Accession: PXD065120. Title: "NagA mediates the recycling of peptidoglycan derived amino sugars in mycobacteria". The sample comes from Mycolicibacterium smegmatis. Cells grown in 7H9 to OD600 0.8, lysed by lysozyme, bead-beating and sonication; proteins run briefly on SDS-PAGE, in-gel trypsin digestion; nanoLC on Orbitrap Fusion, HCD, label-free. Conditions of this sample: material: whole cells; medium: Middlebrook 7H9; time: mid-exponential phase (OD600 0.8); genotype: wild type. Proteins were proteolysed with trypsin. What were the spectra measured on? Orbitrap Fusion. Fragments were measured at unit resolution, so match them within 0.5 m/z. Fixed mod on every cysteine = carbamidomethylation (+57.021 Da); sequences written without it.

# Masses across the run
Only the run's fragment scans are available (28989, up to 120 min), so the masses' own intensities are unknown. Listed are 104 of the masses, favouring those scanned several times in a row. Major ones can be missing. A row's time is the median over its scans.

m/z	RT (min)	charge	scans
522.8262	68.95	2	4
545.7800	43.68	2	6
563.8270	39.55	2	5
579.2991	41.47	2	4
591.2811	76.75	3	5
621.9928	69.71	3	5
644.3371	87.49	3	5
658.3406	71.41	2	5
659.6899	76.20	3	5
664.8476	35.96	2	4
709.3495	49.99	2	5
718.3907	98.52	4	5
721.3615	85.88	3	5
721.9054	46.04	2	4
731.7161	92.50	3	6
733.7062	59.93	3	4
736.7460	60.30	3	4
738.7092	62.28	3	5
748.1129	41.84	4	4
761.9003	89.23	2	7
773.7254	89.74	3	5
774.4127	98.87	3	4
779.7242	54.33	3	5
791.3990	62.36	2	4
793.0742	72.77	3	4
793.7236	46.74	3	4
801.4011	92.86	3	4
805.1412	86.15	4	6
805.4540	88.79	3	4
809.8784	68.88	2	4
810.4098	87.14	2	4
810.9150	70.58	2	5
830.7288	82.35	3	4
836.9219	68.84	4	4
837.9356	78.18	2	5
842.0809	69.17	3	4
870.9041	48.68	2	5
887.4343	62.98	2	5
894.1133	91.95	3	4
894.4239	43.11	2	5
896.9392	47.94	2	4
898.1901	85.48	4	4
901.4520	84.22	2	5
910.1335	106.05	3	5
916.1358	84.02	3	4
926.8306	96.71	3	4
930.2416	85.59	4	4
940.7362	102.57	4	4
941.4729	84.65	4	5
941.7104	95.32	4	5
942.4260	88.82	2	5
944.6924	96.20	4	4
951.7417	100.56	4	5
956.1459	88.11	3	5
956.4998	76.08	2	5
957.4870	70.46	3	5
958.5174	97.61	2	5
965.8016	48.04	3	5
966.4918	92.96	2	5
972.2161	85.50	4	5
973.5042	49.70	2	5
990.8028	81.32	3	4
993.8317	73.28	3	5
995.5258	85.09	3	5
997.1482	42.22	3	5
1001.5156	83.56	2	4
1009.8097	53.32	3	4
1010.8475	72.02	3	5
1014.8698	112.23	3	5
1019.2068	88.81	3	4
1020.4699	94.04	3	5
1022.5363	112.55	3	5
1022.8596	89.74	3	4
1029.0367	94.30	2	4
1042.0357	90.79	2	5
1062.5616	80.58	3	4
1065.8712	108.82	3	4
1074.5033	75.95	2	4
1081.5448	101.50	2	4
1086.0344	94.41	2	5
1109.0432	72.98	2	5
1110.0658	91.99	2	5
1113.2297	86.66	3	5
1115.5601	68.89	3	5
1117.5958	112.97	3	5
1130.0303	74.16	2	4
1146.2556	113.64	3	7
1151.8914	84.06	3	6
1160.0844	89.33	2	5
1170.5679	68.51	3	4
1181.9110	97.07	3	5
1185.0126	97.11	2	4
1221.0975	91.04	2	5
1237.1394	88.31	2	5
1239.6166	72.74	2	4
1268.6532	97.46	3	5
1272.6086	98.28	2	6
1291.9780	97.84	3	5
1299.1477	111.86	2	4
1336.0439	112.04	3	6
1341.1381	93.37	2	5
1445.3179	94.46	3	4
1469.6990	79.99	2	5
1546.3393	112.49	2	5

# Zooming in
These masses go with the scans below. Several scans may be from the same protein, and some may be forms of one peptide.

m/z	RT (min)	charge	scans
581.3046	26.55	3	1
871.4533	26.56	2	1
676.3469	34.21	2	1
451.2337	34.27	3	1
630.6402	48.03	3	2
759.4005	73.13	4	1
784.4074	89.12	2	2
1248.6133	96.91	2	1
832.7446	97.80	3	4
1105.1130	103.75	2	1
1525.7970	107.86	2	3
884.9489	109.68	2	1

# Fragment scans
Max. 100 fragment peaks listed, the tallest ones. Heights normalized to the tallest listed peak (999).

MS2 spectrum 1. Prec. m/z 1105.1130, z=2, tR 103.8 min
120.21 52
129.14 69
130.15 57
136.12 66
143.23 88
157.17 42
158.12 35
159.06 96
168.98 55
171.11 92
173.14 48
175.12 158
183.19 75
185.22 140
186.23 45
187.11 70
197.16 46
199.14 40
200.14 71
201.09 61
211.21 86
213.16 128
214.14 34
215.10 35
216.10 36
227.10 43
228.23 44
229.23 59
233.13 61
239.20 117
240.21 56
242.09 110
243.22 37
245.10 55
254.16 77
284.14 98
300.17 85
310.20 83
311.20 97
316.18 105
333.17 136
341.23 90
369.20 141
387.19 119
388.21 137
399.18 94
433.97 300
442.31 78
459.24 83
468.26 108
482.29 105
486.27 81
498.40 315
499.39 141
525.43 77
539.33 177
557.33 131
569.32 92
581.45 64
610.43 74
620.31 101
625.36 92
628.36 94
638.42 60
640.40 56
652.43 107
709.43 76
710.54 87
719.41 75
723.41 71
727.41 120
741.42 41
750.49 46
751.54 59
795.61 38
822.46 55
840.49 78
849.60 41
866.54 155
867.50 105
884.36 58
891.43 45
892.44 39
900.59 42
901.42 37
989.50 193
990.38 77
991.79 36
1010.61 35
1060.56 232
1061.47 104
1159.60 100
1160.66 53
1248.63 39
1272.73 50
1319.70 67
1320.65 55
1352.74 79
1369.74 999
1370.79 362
Peptide matches:
#1 AVASLDLGLPLVAGNVVSAEGTR (0.99)
Assigned peaks:
y1: 175.12
y3: 333.17
y6: 620.31
y7: 719.41
y10: 989.50
y11: 1060.56
y12: 1159.60
y13: 1272.73
y14: 1369.74
b2: 171.11
b3: 242.09
b5: 442.31
b6: 557.33
b8: 727.41
b9: 840.49
y1-H2O: 157.17
y3-NH3: 316.18
y14-NH3: 1352.74
b4-H2O: 311.20
b6-H2O: 539.33
b7-H2O: 652.43
b8-H2O: 709.43
b9-H2O: 822.46
a2: 143.23
y10 13C: 990.38
y11 13C: 1061.47
y12 13C: 1160.66
y14 13C: 1370.79

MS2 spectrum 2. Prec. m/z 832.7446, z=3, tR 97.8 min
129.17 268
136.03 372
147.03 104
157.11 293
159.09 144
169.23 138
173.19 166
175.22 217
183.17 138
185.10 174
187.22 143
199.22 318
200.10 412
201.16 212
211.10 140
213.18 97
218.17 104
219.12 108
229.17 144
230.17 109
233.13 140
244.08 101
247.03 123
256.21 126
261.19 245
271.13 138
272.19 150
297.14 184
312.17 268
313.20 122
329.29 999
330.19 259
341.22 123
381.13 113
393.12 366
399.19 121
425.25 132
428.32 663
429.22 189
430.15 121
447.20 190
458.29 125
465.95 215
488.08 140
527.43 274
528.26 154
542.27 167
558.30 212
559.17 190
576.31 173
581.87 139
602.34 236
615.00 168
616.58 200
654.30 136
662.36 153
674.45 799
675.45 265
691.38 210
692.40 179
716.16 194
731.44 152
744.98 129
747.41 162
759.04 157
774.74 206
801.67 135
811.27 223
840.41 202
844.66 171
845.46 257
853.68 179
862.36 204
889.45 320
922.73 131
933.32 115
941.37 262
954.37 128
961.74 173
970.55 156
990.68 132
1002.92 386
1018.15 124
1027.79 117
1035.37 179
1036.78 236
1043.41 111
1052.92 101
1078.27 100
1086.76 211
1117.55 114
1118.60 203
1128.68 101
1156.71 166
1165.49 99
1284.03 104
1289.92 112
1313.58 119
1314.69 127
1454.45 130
Peptide matches:
#1 FLDGHTPAYDLTYNDVFVVPGR (0.99)
Assigned peaks:
y1: 175.22
y3: 329.29
y4: 428.32
y5: 527.43
y6: 674.45
y20^2+: 1118.60
b2: 261.19
b10: 1117.55
b18^2+: 1035.37
Y immonium: 136.03
y4 13C: 429.22
y6 13C: 675.45

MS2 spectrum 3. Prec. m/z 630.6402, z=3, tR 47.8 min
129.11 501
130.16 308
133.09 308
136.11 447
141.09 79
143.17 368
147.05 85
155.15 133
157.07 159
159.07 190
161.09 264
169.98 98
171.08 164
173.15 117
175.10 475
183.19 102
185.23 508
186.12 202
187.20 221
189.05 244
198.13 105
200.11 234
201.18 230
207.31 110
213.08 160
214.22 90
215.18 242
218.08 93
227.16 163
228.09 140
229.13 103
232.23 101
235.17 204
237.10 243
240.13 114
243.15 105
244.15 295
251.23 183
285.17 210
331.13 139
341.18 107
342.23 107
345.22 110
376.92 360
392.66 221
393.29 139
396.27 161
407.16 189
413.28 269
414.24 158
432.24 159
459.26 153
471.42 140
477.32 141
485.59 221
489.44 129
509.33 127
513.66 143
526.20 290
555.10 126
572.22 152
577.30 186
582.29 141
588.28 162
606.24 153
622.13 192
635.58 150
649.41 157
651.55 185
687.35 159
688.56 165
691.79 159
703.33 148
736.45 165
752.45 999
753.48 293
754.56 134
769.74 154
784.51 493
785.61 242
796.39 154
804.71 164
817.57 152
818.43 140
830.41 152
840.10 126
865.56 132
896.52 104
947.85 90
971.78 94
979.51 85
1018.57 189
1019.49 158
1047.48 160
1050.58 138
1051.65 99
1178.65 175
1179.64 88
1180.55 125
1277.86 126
Peptide matches:
#1 STCTYVGAANLPELHEK (0.99)
Assigned peaks:
y1: 147.05
y3: 413.28
y6: 752.45
y6^2+: 376.92
y7: 865.56
y8: 979.51
y9: 1050.58
y11: 1178.65
b2: 189.05
b3^2+: 175.10
y1-H2O: 129.11
b2-H2O: 171.08
b3-H2O: 331.13
b4-H2O: 432.24
a2: 161.09
y4 or y9^2+: 526.20
Y immonium: 136.11
y6 13C: 753.48
y9 13C: 1051.65
y11 13C: 1179.64

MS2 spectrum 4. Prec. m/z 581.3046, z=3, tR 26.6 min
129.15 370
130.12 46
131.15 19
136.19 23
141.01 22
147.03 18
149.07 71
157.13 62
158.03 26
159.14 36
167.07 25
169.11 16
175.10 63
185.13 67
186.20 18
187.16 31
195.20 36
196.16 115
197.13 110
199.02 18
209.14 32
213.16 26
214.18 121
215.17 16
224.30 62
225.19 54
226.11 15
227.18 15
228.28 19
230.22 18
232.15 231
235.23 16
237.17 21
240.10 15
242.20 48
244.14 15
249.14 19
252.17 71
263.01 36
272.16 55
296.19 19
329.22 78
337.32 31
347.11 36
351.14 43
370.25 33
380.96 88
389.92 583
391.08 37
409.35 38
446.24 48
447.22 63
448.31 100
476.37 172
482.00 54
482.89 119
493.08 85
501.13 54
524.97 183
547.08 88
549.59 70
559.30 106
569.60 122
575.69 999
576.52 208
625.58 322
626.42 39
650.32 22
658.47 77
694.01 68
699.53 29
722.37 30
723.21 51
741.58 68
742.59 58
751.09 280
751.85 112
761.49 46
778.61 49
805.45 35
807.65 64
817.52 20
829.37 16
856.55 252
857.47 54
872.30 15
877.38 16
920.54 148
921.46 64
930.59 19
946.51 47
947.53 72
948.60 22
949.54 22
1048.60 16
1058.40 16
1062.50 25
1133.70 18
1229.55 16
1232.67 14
Peptide matches:
#1 QLGGHVWADGGVRHPR (0.99)
Assigned peaks:
y1: 175.10
y2: 272.16
y3: 409.35
y8^2+: 447.22
y11^2+: 625.58
y12^2+: 694.01
y13^2+: 722.37
y14^2+: 751.09
y15^2+: 807.65
b2: 242.20
b5: 493.08
y1-H2O: 157.13
a2: 214.18
b7^2+ or y7^2+: 389.92
b9^2+ or y9^2+: 482.89
W immonium: 159.14

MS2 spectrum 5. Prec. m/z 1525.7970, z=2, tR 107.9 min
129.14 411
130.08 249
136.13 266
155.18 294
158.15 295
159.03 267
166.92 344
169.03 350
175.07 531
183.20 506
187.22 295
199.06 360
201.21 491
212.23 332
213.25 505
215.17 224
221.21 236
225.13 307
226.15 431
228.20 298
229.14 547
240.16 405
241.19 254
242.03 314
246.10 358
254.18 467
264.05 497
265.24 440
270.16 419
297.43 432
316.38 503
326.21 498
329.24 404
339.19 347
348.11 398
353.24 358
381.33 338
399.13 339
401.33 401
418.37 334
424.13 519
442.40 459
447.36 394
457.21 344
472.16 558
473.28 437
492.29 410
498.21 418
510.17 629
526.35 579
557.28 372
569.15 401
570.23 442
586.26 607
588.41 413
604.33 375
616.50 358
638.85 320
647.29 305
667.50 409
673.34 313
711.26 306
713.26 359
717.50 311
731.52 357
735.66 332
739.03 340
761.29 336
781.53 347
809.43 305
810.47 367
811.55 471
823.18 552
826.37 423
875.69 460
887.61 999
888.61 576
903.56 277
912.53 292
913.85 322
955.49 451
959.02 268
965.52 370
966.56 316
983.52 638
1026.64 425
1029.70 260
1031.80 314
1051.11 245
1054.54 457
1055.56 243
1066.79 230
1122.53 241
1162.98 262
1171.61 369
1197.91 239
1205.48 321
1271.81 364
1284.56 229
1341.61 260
Peptide matches:
#1 EVFDLLEHAPIDVAVMTAPDGTLAGVLTR (0.90)
Assigned peaks:
y1: 175.07
y6: 616.50
y9: 887.61
y13: 1271.81
b2: 229.14
b5: 604.33
b6: 717.50
b8: 983.52
b9: 1054.54
y1-NH3: 158.15
b5-H2O: 586.26
b8-H2O: 965.52
a2: 201.21
a3: 348.11
y9 13C: 888.61
b9 13C: 1055.56

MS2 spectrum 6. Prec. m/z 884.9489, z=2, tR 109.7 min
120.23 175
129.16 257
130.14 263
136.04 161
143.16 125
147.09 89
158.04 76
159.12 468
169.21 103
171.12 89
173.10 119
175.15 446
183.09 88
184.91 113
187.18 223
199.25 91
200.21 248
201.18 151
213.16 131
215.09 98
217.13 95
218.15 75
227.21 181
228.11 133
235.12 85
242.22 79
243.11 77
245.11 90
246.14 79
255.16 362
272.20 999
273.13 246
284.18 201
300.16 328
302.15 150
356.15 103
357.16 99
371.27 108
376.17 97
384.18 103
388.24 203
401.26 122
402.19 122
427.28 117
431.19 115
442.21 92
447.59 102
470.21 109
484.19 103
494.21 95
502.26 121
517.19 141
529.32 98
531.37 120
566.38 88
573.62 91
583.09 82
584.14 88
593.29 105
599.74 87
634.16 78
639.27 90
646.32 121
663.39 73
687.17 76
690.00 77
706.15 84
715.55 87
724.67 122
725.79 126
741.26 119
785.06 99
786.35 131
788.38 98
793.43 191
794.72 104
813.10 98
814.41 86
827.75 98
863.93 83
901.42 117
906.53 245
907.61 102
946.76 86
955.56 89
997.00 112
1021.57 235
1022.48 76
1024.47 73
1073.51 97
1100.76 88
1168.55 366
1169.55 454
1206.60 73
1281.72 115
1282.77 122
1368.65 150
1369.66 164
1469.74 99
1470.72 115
Peptide matches:
#1 WITSIFDLFEENVR (0.99)
Assigned peaks:
y1: 175.15
y3: 388.24
y4: 517.19
y5: 646.32
y6: 793.43
y7: 906.53
y8: 1021.57
y9: 1168.55
y10: 1281.72
y11: 1368.65
y12: 1469.74
b2: 300.16
b3: 401.26
y1-NH3: 158.04
b4-H2O: 470.21
a2: 272.20
F immonium: 120.23
y7 13C: 907.61
y8 13C: 1022.48

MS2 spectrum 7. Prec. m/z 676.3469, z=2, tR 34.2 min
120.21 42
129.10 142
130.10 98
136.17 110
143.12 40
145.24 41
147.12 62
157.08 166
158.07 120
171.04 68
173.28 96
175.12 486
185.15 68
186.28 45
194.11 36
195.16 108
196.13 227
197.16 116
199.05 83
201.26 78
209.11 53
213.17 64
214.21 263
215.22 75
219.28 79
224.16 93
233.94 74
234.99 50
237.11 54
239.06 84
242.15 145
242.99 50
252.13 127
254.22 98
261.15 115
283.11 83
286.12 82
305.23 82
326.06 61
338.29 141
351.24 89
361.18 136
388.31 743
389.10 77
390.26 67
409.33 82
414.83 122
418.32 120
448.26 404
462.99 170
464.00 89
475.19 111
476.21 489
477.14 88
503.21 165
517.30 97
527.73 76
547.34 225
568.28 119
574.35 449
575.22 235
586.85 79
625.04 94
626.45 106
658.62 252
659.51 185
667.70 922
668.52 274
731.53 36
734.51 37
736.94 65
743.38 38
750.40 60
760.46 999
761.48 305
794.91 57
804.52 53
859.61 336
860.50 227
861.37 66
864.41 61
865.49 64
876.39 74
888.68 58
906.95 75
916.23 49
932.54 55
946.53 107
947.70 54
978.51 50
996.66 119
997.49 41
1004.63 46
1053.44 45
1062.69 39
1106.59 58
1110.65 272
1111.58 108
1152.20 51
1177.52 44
Peptide matches:
#1 QLGGHVWADGGVR (0.99)
Assigned peaks:
y1: 175.12
y4: 388.31
y5: 503.21
y6: 574.35
y7: 760.46
y8: 859.61
y9: 996.66
y10: 1053.44
y11: 1110.65
b2: 242.15
b12: 1177.52
y1-H2O: 157.08
y7-NH3: 743.38
y9-H2O: 978.51
b2-H2O: 224.16
b4-H2O: 338.29
b5-H2O: 475.19
b5-NH3: 476.21
b9-H2O: 946.53
b10-NH3: 1004.63
a2: 214.21
precursor-H2O^2+: 667.70
b5-NH3 13C: 477.14
y7 13C: 761.48
y8 13C: 860.50
b9-H2O 13C: 947.70
y9 13C: 997.49
y11 13C: 1111.58

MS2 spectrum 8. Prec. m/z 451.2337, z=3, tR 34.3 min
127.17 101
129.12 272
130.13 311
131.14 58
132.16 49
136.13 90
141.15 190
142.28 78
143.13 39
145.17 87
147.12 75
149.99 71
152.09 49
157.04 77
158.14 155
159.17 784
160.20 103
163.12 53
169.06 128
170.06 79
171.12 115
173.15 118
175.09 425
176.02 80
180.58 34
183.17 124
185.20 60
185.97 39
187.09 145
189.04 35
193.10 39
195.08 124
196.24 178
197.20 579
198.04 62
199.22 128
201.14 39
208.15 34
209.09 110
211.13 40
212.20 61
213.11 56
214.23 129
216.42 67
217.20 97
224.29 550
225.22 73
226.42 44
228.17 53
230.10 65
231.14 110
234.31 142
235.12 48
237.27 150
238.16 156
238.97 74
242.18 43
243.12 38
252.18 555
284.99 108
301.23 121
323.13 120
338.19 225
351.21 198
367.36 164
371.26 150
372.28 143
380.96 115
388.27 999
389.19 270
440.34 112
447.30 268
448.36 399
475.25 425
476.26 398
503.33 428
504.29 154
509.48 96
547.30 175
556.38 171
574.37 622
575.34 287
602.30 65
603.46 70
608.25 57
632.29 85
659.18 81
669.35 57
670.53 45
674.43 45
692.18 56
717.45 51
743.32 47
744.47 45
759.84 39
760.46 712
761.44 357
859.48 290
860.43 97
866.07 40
Same neutral mass as scan 7, at another charge and at about the same time. The peaks in common include that scan's b2, y1, y4, y5, y6, y7 and y8.
Peptide matches:
#1 QLGGHVWADGGVR (0.99)
Assigned peaks:
y1: 175.09
y4: 388.27
y5: 503.33
y5^2+: 252.18
y6: 574.37
y7: 760.46
y8: 859.48
b2: 242.18
y1-NH3: 158.14
b4-H2O: 338.19
b5-H2O: 475.25
a2: 214.23
y4-NH3 or y11^3+: 371.26
y7^2+ or b7-H2O^2+: 380.96
W immonium: 159.17
y4 13C: 389.19
y5 13C: 504.29
y6 13C: 575.34
y7 13C: 761.44
y8 13C: 860.43

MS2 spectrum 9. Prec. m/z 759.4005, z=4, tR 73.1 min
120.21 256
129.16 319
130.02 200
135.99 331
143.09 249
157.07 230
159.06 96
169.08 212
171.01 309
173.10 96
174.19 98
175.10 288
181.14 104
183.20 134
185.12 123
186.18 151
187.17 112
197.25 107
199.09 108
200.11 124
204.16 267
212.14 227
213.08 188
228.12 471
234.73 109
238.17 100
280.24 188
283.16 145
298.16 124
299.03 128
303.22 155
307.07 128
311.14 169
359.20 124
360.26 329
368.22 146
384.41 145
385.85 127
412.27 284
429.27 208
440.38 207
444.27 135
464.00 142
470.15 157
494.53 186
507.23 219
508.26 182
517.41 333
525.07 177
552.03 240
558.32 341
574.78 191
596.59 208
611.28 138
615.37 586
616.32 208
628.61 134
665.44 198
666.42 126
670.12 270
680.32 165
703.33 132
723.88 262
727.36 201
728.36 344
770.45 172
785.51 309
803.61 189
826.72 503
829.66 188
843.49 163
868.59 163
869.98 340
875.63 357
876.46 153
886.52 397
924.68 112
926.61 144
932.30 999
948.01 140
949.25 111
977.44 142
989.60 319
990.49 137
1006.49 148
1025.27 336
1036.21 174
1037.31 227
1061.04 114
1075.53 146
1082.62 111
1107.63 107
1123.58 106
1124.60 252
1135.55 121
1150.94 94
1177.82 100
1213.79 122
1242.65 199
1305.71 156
Peptide matches:
#1 SRDLVVDTPVTLSPEDSVSDANALLHKR (0.99)
Assigned peaks:
y1: 175.10
y2: 303.22
y3: 440.38
y10: 1124.60
y15^2+: 826.72
y16^2+: 869.98
y17^2+: 926.61
b3: 359.20
b7: 785.51
b8: 886.52
b10: 1082.62
y1-H2O: 157.07

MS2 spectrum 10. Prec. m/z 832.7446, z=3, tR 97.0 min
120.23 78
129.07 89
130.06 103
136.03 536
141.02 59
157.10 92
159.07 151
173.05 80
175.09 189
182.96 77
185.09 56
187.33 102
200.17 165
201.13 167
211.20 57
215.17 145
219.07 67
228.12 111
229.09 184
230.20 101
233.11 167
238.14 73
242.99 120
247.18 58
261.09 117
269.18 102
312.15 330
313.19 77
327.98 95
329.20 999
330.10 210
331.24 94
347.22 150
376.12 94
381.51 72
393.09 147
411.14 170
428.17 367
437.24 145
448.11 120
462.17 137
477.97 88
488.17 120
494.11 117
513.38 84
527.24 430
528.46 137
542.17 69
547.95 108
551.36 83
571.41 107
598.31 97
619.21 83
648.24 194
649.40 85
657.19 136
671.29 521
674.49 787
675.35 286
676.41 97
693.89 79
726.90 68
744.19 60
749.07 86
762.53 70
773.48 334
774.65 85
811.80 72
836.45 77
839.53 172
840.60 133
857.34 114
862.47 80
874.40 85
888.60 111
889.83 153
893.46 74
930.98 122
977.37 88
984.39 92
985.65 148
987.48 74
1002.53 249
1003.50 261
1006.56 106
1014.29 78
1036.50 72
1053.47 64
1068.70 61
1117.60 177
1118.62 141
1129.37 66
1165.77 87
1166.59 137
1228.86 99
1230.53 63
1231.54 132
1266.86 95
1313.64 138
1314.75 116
Same precursor as scan 2. The peaks in common include that scan's b2, b10, y1, y3, y4, y5 and y6.
Peptide matches:
#1 FLDGHTPAYDLTYNDVFVVPGR (0.99)
Assigned peaks:
y1: 175.09
y3: 329.20
y4: 428.17
y5: 527.24
y6: 674.49
y7: 773.48
y8: 888.60
y10: 1165.77
b2: 261.09
b3: 376.12
b6: 671.29
b8: 839.53
b10: 1117.60
b11: 1230.53
b15^2+: 862.47
b17^2+: 985.65
y1-H2O: 157.10
y3-NH3: 312.15
b12-H2O: 1313.64
a2: 233.11
b9-H2O or y9-H2O: 984.39
y9 or b9: 1002.53
Y immonium: 136.03
y6 13C: 675.35
y7 13C: 774.65
b12-H2O 13C: 1314.75

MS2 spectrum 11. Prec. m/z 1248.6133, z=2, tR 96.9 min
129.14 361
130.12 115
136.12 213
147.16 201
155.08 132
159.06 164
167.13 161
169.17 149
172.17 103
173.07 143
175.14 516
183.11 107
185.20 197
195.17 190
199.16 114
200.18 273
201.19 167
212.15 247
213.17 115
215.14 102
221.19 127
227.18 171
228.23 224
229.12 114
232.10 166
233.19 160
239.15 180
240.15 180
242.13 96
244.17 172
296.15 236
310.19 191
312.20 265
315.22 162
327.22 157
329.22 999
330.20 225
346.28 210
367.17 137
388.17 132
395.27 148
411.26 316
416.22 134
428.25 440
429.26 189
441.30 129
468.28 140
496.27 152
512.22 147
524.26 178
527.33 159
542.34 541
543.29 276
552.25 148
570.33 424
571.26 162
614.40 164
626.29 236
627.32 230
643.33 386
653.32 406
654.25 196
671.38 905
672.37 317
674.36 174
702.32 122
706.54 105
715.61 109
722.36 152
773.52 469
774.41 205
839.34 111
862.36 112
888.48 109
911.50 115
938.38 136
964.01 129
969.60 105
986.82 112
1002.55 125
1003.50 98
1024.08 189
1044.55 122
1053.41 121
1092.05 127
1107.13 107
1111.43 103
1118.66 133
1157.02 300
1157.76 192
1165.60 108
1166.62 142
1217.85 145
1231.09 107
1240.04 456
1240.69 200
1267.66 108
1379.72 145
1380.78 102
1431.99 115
Same neutral mass as scan 2, at another charge. The peaks in common include that scan's y1, y3, y4, y5, y6 and y20^2+.
Peptide matches:
#1 FLDGHTPAYDLTYNDVFVVPGR (0.99)
Assigned peaks:
y1: 175.14
y2: 232.10
y3: 329.22
y4: 428.25
y5: 527.33
y6: 674.36
y7: 773.52
y8: 888.48
y10: 1165.60
y12: 1379.72
y17^2+: 964.01
y20^2+: 1118.66
b5: 570.33
b6: 671.38
b8: 839.34
y2-NH3: 215.14
y3-NH3: 312.20
y4-NH3: 411.26
b5-H2O: 552.25
b6-H2O: 653.32
a5: 542.34
a6: 643.33
y9 or b9: 1002.55
precursor-H2O^2+: 1240.04
Y immonium: 136.12
b5 13C: 571.26
b6-H2O 13C: 654.25
b6 13C: 672.37
y7 13C: 774.41
y12 13C: 1380.78

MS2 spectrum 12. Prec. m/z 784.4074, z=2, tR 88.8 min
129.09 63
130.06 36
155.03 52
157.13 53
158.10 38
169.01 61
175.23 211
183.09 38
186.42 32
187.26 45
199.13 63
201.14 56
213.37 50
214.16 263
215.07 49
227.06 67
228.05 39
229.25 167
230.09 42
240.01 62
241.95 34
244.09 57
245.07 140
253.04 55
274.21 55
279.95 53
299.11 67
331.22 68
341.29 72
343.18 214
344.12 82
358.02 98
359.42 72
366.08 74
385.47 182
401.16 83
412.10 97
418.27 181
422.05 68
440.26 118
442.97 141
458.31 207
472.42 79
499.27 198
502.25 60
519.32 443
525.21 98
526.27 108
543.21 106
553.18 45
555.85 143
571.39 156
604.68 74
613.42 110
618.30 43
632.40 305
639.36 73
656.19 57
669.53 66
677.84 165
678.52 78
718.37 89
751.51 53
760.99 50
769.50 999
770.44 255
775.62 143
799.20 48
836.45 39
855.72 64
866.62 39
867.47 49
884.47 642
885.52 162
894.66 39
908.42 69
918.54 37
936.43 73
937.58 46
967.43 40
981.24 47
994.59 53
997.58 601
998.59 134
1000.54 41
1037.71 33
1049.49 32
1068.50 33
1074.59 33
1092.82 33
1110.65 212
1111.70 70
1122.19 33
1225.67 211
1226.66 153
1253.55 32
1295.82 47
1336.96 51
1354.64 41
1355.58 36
Peptide matches:
#1 GGVEDLLDHITSGVR (0.99)
Assigned peaks:
y1: 175.23
y2: 274.21
y3: 331.22
y4: 418.27
y5: 519.32
y6: 632.40
y7: 769.50
y7^2+: 385.47
y8: 884.47
y8^2+: 442.97
y9: 997.58
y9^2+: 499.27
y10: 1110.65
y10^2+: 555.85
y11: 1225.67
y11^2+: 613.42
y12: 1354.64
y12^2+: 677.84
b3: 214.16
b4: 343.18
b5: 458.31
b6: 571.39
b9: 936.43
b10: 1049.49
y1-H2O: 157.13
y4-NH3: 401.16
y5-NH3: 502.25
y7-H2O: 751.51
y8-NH3: 867.47
y13-H2O^2+: 718.37
b5-H2O: 440.26
b9-H2O: 918.54
a6: 543.21
precursor-H2O^2+: 775.62
y7 13C: 770.44
y8 13C: 885.52
b9 13C: 937.58
y9 13C: 998.59
y10 13C: 1111.70
y11 13C: 1226.66
y12 13C: 1355.58

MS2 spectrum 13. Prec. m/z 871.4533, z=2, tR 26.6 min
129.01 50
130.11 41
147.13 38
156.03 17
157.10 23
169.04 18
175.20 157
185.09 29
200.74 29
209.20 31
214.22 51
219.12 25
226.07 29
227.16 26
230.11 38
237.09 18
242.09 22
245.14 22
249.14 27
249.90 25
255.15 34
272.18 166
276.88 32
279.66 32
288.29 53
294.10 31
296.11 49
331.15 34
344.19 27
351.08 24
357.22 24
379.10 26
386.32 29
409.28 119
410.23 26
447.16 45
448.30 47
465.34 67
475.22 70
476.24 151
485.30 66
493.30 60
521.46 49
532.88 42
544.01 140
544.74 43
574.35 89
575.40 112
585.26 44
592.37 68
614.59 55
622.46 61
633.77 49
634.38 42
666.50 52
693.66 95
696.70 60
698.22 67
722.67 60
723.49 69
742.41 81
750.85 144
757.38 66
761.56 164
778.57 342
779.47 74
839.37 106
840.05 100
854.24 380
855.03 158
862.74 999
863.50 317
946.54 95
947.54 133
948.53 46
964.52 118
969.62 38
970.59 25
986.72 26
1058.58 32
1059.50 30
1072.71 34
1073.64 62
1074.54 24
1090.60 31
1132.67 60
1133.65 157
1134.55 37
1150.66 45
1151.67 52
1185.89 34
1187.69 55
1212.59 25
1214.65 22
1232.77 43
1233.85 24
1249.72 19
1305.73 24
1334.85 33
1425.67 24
The same neutral mass as scan 4, in a different charge state and at about the same time. Recurring here: scan 4's b5, y1, y2, y3 and y14^2+.
Peptide matches:
#1 QLGGHVWADGGVRHPR (0.99)
Assigned peaks:
y1: 175.20
y2: 272.18
y3: 409.28
y7: 778.57
y10: 1150.66
y11: 1249.72
y14^2+: 750.85
b5: 493.30
b6: 592.37
y2-NH3: 255.15
y10-H2O: 1132.67
y10-NH3: 1133.65
y11-NH3: 1232.77
y13-H2O: 1425.67
b5-H2O: 475.22
b5-NH3: 476.24
b6-H2O: 574.35
b6-NH3: 575.40
a2: 214.22
a5: 465.34
a13: 1305.73
y7-NH3 or b7-NH3: 761.56
b9-H2O or y9-H2O: 946.54
y9-NH3 or b9-NH3: 947.54
y9 or b9: 964.52
precursor-H2O^2+: 862.74
y3 13C: 410.23
y7 13C: 779.47
y10-NH3 13C: 1134.55
y11-NH3 13C: 1233.85

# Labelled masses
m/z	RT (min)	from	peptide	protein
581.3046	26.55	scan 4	QLGGHVWADGGVRHPR	guaB1
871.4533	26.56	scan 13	QLGGHVWADGGVRHPR	guaB1
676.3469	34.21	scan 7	QLGGHVWADGGVR	guaB1
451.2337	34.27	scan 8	QLGGHVWADGGVR	guaB1
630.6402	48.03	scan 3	STCTYVGAANLPELHEK	guaB1
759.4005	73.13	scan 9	SRDLVVDTPVTLSPEDSVSDANALLHKR	guaB1
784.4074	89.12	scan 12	GGVEDLLDHITSGVR	guaB1
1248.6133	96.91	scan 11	FLDGHTPAYDLTYNDVFVVPGR	guaB1
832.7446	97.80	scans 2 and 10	FLDGHTPAYDLTYNDVFVVPGR	guaB1
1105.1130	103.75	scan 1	AVASLDLGLPLVAGNVVSAEGTR	guaB1
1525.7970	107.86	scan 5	EVFDLLEHAPIDVAVMTAPDGTLAGVLTR	guaB1
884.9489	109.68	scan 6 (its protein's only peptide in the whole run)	WITSIFDLFEENVR	Glutamate--cysteine ligase, GCS2 (I7GG86) (rests on one peptide)

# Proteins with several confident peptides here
- Scans 1, 2, 3, 4, 5, 7, 8, 9, 10, 11, 12 and 13: 8 peptides of GMP reductase (guaB1, A0QYE8). These scans cover residues 3-24, 91-118, 168-196, 260-282, 327-342 and 426-457 of its 478 residues.